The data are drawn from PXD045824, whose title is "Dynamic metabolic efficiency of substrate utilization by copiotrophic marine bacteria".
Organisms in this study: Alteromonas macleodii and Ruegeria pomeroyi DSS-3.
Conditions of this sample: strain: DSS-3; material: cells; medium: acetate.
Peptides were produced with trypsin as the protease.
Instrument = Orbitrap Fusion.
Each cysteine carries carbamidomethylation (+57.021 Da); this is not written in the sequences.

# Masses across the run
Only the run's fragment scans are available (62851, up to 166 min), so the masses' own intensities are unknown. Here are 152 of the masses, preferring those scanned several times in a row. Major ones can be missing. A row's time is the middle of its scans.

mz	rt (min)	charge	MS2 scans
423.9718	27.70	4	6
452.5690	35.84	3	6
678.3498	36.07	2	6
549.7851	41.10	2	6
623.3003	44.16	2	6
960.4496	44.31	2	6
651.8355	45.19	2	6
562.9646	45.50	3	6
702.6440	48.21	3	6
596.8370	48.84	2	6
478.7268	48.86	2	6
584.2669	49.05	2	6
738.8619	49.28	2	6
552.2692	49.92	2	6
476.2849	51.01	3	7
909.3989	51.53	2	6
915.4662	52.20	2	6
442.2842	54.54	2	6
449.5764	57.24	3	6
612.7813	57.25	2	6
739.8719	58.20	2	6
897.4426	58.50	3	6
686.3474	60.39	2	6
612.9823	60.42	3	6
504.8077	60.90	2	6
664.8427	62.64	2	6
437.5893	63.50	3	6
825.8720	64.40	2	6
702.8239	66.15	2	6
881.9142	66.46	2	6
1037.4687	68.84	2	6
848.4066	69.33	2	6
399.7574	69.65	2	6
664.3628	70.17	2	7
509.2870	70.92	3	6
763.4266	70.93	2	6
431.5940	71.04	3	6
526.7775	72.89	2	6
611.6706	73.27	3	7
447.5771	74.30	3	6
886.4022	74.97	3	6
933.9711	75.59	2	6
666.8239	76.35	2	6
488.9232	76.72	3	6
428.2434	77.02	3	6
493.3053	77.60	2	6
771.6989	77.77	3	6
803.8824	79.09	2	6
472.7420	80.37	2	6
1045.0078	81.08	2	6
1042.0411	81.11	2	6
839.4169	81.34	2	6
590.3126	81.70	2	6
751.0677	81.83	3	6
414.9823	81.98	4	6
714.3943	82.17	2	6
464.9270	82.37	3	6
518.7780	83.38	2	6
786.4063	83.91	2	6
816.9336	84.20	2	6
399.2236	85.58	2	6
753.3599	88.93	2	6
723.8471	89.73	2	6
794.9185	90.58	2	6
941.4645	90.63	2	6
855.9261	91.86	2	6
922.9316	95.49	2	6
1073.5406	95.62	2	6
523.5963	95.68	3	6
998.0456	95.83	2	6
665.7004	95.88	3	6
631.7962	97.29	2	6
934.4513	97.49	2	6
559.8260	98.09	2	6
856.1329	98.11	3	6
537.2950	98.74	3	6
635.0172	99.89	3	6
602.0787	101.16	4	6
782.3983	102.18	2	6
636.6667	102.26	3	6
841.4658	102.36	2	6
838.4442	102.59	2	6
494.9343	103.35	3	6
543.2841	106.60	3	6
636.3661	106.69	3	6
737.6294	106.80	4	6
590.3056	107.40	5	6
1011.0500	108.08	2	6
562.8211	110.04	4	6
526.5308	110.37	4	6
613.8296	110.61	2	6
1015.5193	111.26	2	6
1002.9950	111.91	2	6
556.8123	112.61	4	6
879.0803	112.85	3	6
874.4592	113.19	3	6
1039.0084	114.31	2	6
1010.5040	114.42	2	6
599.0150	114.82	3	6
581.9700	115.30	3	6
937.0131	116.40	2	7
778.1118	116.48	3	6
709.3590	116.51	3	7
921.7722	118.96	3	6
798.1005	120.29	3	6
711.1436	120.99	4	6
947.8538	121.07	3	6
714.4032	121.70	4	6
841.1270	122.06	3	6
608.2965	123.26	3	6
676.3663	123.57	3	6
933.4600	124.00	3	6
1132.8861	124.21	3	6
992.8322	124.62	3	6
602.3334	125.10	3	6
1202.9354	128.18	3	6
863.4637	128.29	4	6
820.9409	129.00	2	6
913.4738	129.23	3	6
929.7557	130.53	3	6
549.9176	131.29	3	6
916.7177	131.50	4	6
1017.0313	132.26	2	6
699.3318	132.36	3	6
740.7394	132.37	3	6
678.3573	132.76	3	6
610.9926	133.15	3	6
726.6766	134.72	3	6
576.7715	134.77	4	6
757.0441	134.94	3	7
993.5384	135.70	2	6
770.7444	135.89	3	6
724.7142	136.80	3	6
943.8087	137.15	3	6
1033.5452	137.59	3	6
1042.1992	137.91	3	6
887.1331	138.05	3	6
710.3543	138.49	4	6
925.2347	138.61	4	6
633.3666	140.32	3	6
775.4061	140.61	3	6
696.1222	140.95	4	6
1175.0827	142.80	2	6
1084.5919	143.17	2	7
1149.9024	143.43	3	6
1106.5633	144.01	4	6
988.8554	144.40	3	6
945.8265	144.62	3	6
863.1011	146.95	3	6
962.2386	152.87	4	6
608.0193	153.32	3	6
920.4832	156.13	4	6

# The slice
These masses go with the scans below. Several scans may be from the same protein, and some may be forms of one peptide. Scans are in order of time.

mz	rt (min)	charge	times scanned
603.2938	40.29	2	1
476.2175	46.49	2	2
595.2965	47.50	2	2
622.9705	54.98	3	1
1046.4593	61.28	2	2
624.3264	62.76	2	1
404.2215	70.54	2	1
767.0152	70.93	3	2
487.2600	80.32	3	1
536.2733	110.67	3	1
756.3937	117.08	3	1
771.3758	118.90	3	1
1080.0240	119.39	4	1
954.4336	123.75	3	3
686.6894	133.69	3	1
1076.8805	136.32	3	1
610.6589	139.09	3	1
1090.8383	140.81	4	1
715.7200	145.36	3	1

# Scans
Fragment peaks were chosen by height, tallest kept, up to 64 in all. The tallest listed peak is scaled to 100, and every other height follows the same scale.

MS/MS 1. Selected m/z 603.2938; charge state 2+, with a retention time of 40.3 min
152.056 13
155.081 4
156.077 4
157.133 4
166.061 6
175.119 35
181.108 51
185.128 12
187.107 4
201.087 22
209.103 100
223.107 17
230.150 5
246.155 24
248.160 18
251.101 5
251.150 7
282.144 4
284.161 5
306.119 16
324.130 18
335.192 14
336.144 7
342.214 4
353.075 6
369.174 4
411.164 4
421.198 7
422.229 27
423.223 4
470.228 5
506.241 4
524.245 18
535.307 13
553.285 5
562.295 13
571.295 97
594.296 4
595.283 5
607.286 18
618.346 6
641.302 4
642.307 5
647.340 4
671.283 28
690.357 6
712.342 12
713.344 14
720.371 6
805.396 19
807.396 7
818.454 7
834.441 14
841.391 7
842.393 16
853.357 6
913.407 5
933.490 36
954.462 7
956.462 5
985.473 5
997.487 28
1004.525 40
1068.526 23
Assignments: [(248.160, "y2"), (335.192, "y3"), (422.229, "y4"), (535.307, "y5"), (997.487, "y9"), (1068.526, "y10"), (209.103, "b2"), (324.130, "b3"), (411.164, "b4"), (524.245, "b5"), (671.283, "b6"), (336.144, "b6^2"), (230.150, "y2-H2O"), (618.346, "y6-CH4SO"), (933.490, "y9-CH4SO"), (1004.525, "y10-CH4SO"), (306.119, "b3-H2O"), (506.241, "b5-H2O"), (607.286, "b6-CH4SO"), (720.371, "b7-CH4SO"), (807.396, "b8-CH4SO"), (181.108, "a2"), (571.295, "p-CH4SO^2"), (594.296, "p-H2O^2")]
Candidates, best first:
  HADSLM[Oxidation]ISSTK 99%

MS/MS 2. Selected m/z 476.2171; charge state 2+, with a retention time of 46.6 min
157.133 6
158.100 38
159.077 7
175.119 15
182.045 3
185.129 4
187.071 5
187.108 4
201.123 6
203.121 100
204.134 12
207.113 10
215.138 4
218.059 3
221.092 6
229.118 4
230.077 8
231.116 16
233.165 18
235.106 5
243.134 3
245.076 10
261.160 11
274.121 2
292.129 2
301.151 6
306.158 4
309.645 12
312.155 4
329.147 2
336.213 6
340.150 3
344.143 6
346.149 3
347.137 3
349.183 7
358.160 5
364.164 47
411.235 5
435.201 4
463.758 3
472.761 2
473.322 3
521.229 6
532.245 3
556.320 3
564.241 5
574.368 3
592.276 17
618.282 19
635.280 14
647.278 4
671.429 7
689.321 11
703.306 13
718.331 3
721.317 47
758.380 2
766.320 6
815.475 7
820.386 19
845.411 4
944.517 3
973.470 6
Assignments: [(204.134, "y2"), (364.164, "y3"), (592.276, "y5"), (721.317, "y6"), (820.386, "y7"), (231.116, "b2"), (187.108, "y2-NH3"), (347.137, "y3-NH3"), (703.306, "y6-H2O"), (203.121, "a2"), (201.123, "internal VE-CO"), (218.059, "internal CG"), (229.118, "internal VE"), (245.076, "internal ED"), (274.121, "internal IC"), (340.150, "internal EDI-H2O"), (344.143, "internal VED"), (358.160, "internal EDI")]
Candidates, best first:
  MVEDICGK 99%
Probably co-isolated: DAMAEEMR/2 at m/z 476.70, with y1 175.119, b2 187.071, y2 306.158, y3 435.201, y4 564.241, y5 635.280, y6 766.320

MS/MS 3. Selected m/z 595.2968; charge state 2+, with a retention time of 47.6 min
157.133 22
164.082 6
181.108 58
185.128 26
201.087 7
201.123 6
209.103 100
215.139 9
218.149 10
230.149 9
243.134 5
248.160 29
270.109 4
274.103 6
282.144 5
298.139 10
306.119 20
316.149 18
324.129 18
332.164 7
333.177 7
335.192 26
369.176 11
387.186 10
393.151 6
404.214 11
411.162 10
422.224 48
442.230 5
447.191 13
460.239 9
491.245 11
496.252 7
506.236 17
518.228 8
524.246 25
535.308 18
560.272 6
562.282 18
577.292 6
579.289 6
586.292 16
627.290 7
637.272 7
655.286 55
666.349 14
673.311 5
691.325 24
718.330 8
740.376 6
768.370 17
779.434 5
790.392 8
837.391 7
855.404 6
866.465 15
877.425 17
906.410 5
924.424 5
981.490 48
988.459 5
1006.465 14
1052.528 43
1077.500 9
Against scan 1, this peptide measures about 15.99 Da lighter. The peaks in common include scan 1's b2, b3, b4, b5, y2, y3, y4 and y5. Moved by the same mass: scan 1's b6 to 655.286, y9 to 981.490, y10 to 1052.528.
Assignments: [(248.160, "y2"), (335.192, "y3"), (422.224, "y4"), (535.308, "y5"), (666.349, "y6"), (779.434, "y7"), (866.465, "y8"), (981.490, "y9"), (491.245, "y9^2"), (1052.528, "y10"), (209.103, "b2"), (324.129, "b3"), (411.162, "b4"), (524.246, "b5"), (655.286, "b6"), (768.370, "b7"), (855.404, "b8"), (230.149, "y2-H2O"), (404.214, "y4-H2O"), (306.119, "b3-H2O"), (393.151, "b4-H2O"), (506.236, "b5-H2O"), (637.272, "b6-H2O"), (837.391, "b8-H2O"), (924.424, "b9-H2O"), (181.108, "a2"), (496.252, "a5"), (627.290, "a6"), (740.376, "a7"), (586.292, "p-H2O^2"), (201.123, "internal SL"), (274.103, "internal ADS"), (298.139, "internal DSL-H2O"), (316.149, "internal DSL"), (332.164, "internal SLM"), (387.186, "internal ADSL"), (447.191, "internal DSLM")]
Candidates, best first:
  HADSLMISSTK 99%

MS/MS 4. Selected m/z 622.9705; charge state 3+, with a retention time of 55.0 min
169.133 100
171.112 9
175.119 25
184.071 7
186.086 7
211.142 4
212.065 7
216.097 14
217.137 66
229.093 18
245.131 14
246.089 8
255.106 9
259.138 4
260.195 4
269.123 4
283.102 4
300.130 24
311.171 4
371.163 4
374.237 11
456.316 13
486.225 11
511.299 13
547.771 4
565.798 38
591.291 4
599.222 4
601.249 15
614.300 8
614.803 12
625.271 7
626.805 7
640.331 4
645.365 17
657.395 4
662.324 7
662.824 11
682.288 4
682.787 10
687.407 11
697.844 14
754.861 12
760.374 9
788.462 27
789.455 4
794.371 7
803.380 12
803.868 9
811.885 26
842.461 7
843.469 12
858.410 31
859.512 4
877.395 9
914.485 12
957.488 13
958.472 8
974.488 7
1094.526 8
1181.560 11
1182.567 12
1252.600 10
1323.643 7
Assignments: [(260.195, "y2"), (374.237, "y3"), (511.299, "y4"), (640.331, "y5"), (858.410, "y7"), (957.488, "y8"), (1094.526, "y9"), (547.771, "y9^2"), (1181.560, "y10"), (591.291, "y10^2"), (1252.600, "y11"), (626.805, "y11^2"), (1323.643, "y12"), (662.324, "y12^2"), (697.844, "y13^2"), (754.861, "y14^2"), (811.885, "y15^2"), (877.395, "y16^2"), (245.131, "b2"), (803.380, "y15-NH3^2"), (217.137, "a2"), (300.130, "internal NNA"), (371.163, "internal NNAA"), (662.824, "y12^2 iso1"), (1182.567, "y10 iso1")]
Candidates, best first:
  LMNNAAASHVSMEHNLK 99%

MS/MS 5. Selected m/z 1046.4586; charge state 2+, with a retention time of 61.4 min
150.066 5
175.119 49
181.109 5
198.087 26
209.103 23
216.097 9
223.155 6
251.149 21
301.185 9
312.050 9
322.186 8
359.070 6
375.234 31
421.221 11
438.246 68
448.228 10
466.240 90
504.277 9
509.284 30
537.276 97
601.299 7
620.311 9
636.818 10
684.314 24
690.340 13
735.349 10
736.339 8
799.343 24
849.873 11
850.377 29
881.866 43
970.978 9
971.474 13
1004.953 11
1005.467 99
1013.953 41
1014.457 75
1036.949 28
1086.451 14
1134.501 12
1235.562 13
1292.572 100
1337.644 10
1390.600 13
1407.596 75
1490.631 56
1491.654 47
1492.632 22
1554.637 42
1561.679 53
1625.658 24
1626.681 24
Assignments: no assignments
Candidates, best first: no reliable match

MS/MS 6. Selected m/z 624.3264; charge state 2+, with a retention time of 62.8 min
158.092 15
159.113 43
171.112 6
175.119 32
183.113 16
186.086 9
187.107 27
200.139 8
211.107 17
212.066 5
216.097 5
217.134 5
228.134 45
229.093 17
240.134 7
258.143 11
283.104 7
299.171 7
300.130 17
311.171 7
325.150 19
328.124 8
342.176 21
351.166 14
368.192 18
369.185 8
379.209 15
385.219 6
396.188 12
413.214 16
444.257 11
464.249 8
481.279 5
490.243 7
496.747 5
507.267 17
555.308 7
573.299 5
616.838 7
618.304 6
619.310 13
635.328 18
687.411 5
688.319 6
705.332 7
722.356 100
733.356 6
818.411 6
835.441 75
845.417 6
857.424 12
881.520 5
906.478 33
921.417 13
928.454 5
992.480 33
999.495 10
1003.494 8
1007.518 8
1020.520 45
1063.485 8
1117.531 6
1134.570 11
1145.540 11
Assignments: [(175.119, "y1"), (379.209, "y3"), (507.267, "y4"), (635.328, "y5"), (722.356, "y6"), (835.441, "y7"), (906.478, "y8"), (1020.520, "y9"), (1134.570, "y10"), (228.134, "b2"), (342.176, "b3"), (413.214, "b4"), (158.092, "y1-NH3"), (490.243, "y4-NH3"), (618.304, "y5-NH3"), (705.332, "y6-NH3"), (818.411, "y7-NH3"), (1003.494, "y9-NH3"), (1117.531, "y10-NH3"), (211.107, "b2-NH3"), (325.150, "b3-NH3"), (396.188, "b4-NH3"), (200.139, "a2"), (385.219, "a4"), (186.086, "internal NA"), (216.097, "internal SQ"), (229.093, "internal NN"), (299.171, "internal NAL"), (300.130, "internal NNA")]
Candidates, best first:
  LNNALSQQGFR 99%
Probably co-isolated: SVAAGMNPM[Oxidation]DLK/2 at m/z 625.30, with b2 187.107, b3 258.143, y5 619.310, y6 733.356, y8 921.417, y10 1063.485

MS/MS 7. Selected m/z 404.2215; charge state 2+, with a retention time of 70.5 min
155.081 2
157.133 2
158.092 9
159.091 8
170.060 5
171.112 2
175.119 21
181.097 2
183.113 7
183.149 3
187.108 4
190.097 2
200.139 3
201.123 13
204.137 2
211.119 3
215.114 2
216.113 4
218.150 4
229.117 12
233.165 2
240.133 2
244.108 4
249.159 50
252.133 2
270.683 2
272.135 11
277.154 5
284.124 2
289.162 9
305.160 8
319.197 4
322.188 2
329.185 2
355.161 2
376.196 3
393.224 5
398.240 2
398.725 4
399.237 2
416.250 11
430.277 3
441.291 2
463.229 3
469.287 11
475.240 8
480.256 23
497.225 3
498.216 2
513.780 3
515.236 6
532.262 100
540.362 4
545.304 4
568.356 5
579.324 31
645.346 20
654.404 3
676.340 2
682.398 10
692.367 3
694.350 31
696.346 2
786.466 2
Assignments: [(175.119, "y1"), (322.188, "y2"), (393.224, "y3"), (480.256, "y4"), (579.324, "y5"), (694.350, "y6"), (229.117, "b2"), (158.092, "y1-NH3"), (305.160, "y2-NH3"), (376.196, "y3-NH3"), (463.229, "y4-NH3"), (676.340, "y6-H2O"), (201.123, "a2")]
Candidates, best first:
  IDVSAFR 95%
Probably co-isolated: YLGWGGR/2 at m/z 404.71, with b2 277.154, y3 289.162, y4 475.240, y5 532.262, y6 645.346

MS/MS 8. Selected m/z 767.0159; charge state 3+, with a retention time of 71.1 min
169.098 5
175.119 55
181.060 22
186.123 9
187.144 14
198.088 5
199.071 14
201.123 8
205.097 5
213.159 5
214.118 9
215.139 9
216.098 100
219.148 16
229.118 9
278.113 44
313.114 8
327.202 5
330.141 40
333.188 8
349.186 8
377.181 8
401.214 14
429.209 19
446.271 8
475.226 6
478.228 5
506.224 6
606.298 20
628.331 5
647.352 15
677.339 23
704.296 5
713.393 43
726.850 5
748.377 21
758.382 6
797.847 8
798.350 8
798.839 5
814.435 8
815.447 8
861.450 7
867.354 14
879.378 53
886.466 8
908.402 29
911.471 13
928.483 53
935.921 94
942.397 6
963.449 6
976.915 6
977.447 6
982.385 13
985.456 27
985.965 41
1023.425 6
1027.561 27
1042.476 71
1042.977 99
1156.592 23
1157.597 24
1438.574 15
Assignments: [(175.119, "y1"), (333.188, "y3"), (446.271, "y4"), (606.298, "y5"), (677.339, "y6"), (748.377, "y7"), (908.402, "y8"), (1023.425, "y9"), (1438.574, "y13"), (797.847, "y14^2"), (879.378, "y15^2"), (935.921, "y16^2"), (985.456, "y17^2"), (1042.476, "y18^2"), (216.098, "b2"), (330.141, "b3"), (429.209, "b4"), (861.450, "b7"), (198.088, "b2-H2O"), (199.071, "b2-NH3"), (313.114, "b3-NH3"), (401.214, "a4"), (186.123, "internal NV-CO"), (201.123, "internal LS"), (213.159, "internal VL"), (214.118, "internal NV"), (327.202, "internal NVL"), (798.350, "y14^2 iso1"), (985.965, "y17^2 iso1"), (1042.977, "y18^2 iso1")]
Candidates, best first:
  SQNVLYRPSCADCAACLSAR 99%
Probably co-isolated: GGYVEVNTPQVVDR/2 at m/z 766.89, with b3 278.113, b4 377.181, b5 506.224, y6 713.393, y7 814.435, y8 928.483, y10 1156.592

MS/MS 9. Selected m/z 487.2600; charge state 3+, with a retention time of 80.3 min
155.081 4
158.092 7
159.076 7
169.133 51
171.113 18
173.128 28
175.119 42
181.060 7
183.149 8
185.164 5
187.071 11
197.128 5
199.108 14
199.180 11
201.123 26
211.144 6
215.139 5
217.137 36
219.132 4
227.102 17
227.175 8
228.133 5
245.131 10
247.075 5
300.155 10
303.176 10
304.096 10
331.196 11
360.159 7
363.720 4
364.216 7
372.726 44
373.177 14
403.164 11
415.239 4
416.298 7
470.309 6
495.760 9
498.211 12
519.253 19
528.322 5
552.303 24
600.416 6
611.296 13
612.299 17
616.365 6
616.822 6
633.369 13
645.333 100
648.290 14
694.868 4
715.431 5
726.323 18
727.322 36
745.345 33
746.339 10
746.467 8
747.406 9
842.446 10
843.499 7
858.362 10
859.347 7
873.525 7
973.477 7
Assignments: [(175.119, "y1"), (372.726, "y6^2"), (495.760, "y8^2"), (552.303, "y9^2"), (616.822, "y10^2"), (645.333, "y11^2"), (694.868, "y12^2"), (171.113, "b2"), (228.133, "b3"), (158.092, "y1-NH3"), (415.239, "y3-NH3"), (528.322, "y4-NH3"), (363.720, "y6-H2O^2"), (364.216, "y6-NH3^2"), (842.446, "y7-NH3"), (973.477, "y8-NH3"), (300.155, "internal GEL"), (360.159, "internal LMD")]
Candidates, best first:
  AVGELMDQALTRR 99%

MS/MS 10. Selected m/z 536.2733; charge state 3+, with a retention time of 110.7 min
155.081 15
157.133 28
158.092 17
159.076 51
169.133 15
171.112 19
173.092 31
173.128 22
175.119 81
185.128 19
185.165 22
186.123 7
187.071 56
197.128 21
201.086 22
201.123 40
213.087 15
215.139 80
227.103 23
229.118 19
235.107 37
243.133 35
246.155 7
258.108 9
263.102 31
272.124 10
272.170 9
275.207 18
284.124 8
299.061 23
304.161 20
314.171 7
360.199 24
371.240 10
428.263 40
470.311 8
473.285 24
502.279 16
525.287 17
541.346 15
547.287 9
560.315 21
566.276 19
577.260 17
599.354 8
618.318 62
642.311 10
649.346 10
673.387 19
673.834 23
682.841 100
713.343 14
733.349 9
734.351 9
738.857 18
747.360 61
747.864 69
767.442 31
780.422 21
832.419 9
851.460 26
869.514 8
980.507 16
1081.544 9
Assignments: no assignments
Candidates, best first: no confident match

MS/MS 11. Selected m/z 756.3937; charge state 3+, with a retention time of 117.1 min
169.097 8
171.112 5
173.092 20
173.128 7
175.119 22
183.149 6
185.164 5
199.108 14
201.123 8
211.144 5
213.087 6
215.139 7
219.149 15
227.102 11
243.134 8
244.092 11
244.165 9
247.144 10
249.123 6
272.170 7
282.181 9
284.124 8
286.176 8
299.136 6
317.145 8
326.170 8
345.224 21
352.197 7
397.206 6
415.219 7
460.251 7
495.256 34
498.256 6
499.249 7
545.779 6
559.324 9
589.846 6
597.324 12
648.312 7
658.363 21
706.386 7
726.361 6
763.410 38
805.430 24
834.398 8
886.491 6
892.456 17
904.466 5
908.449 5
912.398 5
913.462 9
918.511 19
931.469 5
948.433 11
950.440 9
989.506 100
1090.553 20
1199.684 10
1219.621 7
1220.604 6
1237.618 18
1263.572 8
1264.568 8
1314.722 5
Assignments: [(175.119, "y1"), (345.224, "y3"), (460.251, "y4"), (559.324, "y5"), (706.386, "y6"), (763.410, "y7"), (892.456, "y8"), (989.506, "y9"), (495.256, "y9^2"), (1090.553, "y10"), (545.779, "y10^2"), (1237.618, "y11"), (173.092, "b2"), (286.176, "b3"), (415.219, "b4"), (931.469, "b10"), (1219.621, "y11-H2O"), (1220.604, "y11-NH3"), (397.206, "b4-H2O"), (498.256, "b5-H2O"), (597.324, "b6-H2O"), (913.462, "b10-H2O"), (171.112, "internal AV"), (173.128, "internal TV-CO"), (199.108, "internal TP"), (201.123, "internal TV"), (215.139, "internal IE-CO"), (227.102, "internal PE"), (243.134, "internal IE"), (249.123, "internal FT"), (284.124, "internal PEG"), (317.145, "internal STGA")]
Candidates, best first:
  TAIETVSTGAVFTPEGFVDVAR 90%
Probably co-isolated: VFDSLNWVENMR/2 at m/z 755.36, with b2 247.144, y5 648.312, y6 834.398, y7 948.433, y10 1263.572

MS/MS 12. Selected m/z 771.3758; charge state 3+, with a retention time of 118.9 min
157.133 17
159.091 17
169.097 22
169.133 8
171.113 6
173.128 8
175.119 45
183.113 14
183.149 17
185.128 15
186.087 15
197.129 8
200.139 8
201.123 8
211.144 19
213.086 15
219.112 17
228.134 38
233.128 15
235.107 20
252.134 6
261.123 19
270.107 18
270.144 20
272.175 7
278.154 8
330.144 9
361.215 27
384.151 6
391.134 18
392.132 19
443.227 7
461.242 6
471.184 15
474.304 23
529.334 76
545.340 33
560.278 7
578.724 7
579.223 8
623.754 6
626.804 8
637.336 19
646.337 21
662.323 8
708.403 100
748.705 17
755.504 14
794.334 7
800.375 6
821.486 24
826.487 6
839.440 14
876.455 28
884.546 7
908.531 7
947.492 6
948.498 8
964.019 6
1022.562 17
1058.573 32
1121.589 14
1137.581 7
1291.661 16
Assignments: [(175.119, "y1"), (474.304, "y4"), (545.340, "y5"), (708.403, "y6"), (821.486, "y7"), (1022.562, "y9"), (1137.581, "y10"), (1291.661, "y12"), (646.337, "y12^2"), (228.134, "b2"), (200.139, "a2"), (270.107, "internal DPG"), (384.151, "internal PGDN"), (461.242, "internal PYSL"), (471.184, "internal PGDNS")]
Candidates, best first:
  LNPYSLMSDPGDNSIYAISVR 99%

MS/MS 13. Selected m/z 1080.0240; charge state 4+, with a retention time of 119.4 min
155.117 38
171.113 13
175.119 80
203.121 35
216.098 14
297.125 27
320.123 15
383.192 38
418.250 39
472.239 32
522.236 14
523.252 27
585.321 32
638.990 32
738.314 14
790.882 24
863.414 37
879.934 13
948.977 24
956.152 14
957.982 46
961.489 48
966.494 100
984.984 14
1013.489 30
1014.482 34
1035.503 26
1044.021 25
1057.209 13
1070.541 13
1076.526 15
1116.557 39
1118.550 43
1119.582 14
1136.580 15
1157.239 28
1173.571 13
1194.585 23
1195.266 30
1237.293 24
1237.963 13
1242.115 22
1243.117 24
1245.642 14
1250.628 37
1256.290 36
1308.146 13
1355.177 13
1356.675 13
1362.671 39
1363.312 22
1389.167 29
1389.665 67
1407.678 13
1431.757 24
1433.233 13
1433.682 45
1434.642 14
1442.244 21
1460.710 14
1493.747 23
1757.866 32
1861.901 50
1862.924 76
Assignments: no assignments
Candidates, best first: none found

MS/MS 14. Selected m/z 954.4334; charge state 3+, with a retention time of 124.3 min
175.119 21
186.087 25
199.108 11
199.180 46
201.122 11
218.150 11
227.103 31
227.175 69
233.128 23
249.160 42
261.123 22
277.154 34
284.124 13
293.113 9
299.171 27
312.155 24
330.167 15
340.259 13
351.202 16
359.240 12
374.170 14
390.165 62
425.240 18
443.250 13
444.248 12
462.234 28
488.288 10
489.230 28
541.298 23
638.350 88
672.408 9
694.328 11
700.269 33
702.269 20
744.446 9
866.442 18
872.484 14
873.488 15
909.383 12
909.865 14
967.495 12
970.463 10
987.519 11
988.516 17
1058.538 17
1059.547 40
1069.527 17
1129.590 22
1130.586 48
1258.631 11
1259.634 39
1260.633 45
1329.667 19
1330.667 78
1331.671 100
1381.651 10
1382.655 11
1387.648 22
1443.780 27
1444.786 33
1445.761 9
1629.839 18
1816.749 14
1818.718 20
Assignments: no assignments
Candidates, best first: none found

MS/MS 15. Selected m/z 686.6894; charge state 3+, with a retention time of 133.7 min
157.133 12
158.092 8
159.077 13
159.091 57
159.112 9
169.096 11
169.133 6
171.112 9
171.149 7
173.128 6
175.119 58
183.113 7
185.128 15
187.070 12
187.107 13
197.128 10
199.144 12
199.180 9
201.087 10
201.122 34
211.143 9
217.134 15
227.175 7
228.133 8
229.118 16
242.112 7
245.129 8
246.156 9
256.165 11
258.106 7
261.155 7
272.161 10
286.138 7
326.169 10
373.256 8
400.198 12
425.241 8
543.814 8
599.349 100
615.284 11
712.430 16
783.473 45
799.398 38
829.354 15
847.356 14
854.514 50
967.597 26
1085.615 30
Assignments: [(175.119, "y1"), (373.256, "y3"), (599.349, "y5"), (712.430, "y6"), (783.473, "y7"), (854.514, "y8"), (967.597, "y9"), (187.107, "b2"), (847.356, "b8"), (158.092, "y1-NH3"), (169.096, "b2-H2O"), (829.354, "b8-H2O"), (159.112, "a2"), (157.133, "internal LA-CO"), (159.077, "internal GE-CO"), (171.149, "internal VV-CO"), (185.128, "internal LA"), (187.070, "internal GE"), (199.144, "internal VV"), (201.122, "internal EV-CO"), (211.143, "internal LP"), (217.134, "internal PF-CO"), (229.118, "internal EV"), (245.129, "internal PF"), (256.165, "internal LAA"), (326.169, "internal PEV"), (425.241, "internal PEVV"), (159.091, "Imm-W")]
Candidates, best first:
  VSWSGESNPFLAALPEVVR 99%

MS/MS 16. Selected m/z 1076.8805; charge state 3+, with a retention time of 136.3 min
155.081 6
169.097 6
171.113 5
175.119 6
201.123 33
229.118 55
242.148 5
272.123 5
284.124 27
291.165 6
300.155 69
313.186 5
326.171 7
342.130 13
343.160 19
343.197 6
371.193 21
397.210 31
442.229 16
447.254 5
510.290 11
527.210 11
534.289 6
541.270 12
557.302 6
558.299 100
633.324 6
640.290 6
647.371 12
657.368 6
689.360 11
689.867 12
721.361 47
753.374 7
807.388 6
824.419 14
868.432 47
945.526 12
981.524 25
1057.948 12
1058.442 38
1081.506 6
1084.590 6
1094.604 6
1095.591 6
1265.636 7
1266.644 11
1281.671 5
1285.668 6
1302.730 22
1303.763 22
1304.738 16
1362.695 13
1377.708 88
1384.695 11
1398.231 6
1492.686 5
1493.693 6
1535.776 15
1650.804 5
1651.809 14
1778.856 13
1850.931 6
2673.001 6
Assignments: [(175.119, "y1"), (558.299, "y6"), (721.361, "y7"), (868.432, "y8"), (981.524, "y9"), (1094.604, "y10"), (1377.708, "y13"), (689.360, "y13^2"), (1535.776, "y15"), (1650.804, "y16"), (1778.856, "y18"), (229.118, "b2"), (300.155, "b3"), (371.193, "b4"), (442.229, "b5"), (1081.506, "b11"), (1265.636, "b13"), (1850.931, "b20"), (541.270, "y6-NH3"), (1384.695, "y28-H2O^2"), (201.123, "a2"), (343.197, "a4"), (155.081, "internal PG"), (169.097, "internal AP"), (242.148, "internal LAG"), (272.123, "internal EAA"), (284.124, "internal PGE"), (313.186, "internal ALAG"), (342.130, "internal PED"), (343.160, "internal EAAA"), (397.210, "internal PGEL"), (510.290, "internal PGELL"), (527.210, "internal PEDAN"), (640.290, "internal PEDANL"), (689.867, "y13^2 iso1"), (1266.644, "b13 iso1"), (1651.809, "y16 iso1")]
Candidates, best first:
  VEAAAPEDANLLALAGADGTPGELLFYPAGTGR selected as M+1 99%

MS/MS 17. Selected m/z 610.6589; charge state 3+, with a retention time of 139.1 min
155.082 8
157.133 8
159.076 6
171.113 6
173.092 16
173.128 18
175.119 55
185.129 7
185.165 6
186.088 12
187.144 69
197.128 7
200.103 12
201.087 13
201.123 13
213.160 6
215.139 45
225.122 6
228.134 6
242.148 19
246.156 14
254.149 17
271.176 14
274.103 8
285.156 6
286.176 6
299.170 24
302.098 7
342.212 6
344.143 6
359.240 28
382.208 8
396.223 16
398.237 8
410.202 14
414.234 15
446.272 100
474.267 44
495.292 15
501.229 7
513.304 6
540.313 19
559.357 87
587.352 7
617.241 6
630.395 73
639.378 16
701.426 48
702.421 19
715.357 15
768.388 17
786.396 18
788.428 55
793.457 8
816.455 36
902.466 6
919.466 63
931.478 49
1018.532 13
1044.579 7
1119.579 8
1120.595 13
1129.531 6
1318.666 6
Assignments: [(175.119, "y1"), (246.156, "y2"), (359.240, "y3"), (446.272, "y4"), (559.357, "y5"), (630.395, "y6"), (701.426, "y7"), (816.455, "y8"), (931.478, "y9"), (1044.579, "y10"), (215.139, "b2"), (286.176, "b3"), (414.234, "b5"), (513.304, "b6"), (715.357, "b8"), (786.396, "b9"), (1129.531, "b12"), (342.212, "y3-NH3"), (271.176, "y5-H2O^2"), (197.128, "b2-H2O"), (396.223, "b5-H2O"), (495.292, "b6-H2O"), (768.388, "b9-H2O"), (187.144, "a2"), (157.133, "internal LA-CO"), (171.113, "internal AV"), (173.128, "internal LS-CO"), (185.129, "internal LA"), (200.103, "internal AGA"), (201.123, "internal LS"), (228.134, "internal GAV"), (274.103, "internal SDA"), (302.098, "internal DDA"), (344.143, "internal LDD")]
Candidates, best first:
  TLAGAVSDALDDAALSLAR 99%
Probably co-isolated: LQGGALVATVMSNLGLER/3 at m/z 610.34, with b2 242.148, b3 299.170, y4 474.267, b6 540.313, y5 587.352, b7 639.378, y7 788.428, y8 919.466, y9 1018.532, y10 1119.579

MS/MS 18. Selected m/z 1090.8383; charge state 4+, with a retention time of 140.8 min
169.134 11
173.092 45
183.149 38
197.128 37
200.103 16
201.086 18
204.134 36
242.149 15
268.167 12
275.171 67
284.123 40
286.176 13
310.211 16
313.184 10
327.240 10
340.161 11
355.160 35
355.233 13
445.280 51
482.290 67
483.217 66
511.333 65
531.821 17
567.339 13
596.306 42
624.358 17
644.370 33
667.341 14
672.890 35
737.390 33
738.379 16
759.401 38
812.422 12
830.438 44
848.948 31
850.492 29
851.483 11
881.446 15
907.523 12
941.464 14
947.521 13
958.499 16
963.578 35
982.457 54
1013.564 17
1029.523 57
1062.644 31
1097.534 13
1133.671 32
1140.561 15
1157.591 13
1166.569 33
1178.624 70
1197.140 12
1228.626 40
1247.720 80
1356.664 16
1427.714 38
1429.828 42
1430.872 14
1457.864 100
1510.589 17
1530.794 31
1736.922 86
Assignments: no assignments
Candidates, best first: no confident match

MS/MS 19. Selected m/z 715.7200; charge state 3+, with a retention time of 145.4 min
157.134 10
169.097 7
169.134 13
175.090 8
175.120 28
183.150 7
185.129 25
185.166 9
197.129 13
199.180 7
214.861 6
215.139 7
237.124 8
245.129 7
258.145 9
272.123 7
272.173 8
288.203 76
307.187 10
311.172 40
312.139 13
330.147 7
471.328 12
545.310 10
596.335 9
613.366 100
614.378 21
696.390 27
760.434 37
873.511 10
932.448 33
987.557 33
Assignments: [(175.120, "y1"), (288.203, "y2"), (613.366, "y5"), (307.187, "y5^2"), (760.434, "y6"), (873.511, "y7"), (987.557, "y8"), (272.123, "b3"), (596.335, "y5-NH3"), (169.134, "internal PV-CO"), (197.129, "internal PV"), (215.139, "internal TI"), (245.129, "internal FP"), (311.172, "internal PVN"), (312.139, "internal PMT-H2O"), (330.147, "internal PMT")]
Candidates, best first:
  VGDPMTITFPVNLFPLDLR 90%

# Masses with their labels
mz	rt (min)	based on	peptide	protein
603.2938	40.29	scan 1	HADSLM[Oxidation]ISSTK	Nodulation protein E (Q5LS38)
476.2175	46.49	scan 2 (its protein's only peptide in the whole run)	MVEDICGK	atpB (rests on one peptide)
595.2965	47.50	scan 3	HADSLMISSTK	Nodulation protein E (Q5LS38)
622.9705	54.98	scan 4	LMNNAAASHVSMEHNLK	Nodulation protein E (Q5LS38)
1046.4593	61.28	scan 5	not assigned	-
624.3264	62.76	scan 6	LNNALSQQGFR	bpt
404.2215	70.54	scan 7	IDVSAFR	bpt
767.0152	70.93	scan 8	SQNVLYRPSCADCAACLSAR	bpt
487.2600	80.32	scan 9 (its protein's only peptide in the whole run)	AVGELMDQALTRR	Aminopyrimidine aminohydrolase (Q5LWK6) (rests on one peptide)
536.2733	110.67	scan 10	not assigned	-
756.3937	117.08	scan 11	TAIETVSTGAVFTPEGFVDVAR	DNA-binding response regulator, LuxR family (Q5LTA7)
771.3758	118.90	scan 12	LNPYSLMSDPGDNSIYAISVR	Oxidoreductase NAD-binding domain/2Fe-2S iron-sulfur cluster binding domain protein (Q5LT33)
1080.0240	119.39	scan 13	not assigned	-
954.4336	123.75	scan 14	not assigned	-
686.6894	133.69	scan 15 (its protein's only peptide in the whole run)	VSWSGESNPFLAALPEVVR	Transcriptional regulator, AraC family (Q5LU94) (rests on one peptide)
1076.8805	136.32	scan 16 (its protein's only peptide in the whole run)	VEAAAPEDANLLALAGADGTPGELLFYPAGTGR selected as M+1	Transcriptional regulator, AraC family (Q5LU94) (rests on one peptide)
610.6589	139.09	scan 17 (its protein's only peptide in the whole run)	TLAGAVSDALDDAALSLAR	Gene transfer agent protein (Q5LR72) (rests on one peptide)
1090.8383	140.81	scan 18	not assigned	-
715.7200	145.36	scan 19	VGDPMTITFPVNLFPLDLR	Oxidoreductase NAD-binding domain/2Fe-2S iron-sulfur cluster binding domain protein (Q5LT33)

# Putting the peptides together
- Scans 1, 3 and 4: 2 peptides of Nodulation protein E (SPO1932, Q5LS38). These scans cover residues 136-152 and 316-326 of its 402 residues.
- Scans 6, 7 and 8: 3 peptides of Aspartate/glutamate leucyltransferase (bpt, Q5LQC3). These scans cover residues 42-52 and 54-80 of its 273 residues.
- Scans 12 and 19: 2 peptides of Oxidoreductase NAD-binding domain/2Fe-2S iron-sulfur cluster binding domain protein (SPO1581, Q5LT33). These scans cover residues 63-83 and 101-119 of its 328 residues.
- Scans 15 and 16: 2 peptides of Transcriptional regulator, AraC family (SPO1161, Q5LU94). These scans cover residues 40-72 and 82-100 of its 263 residues.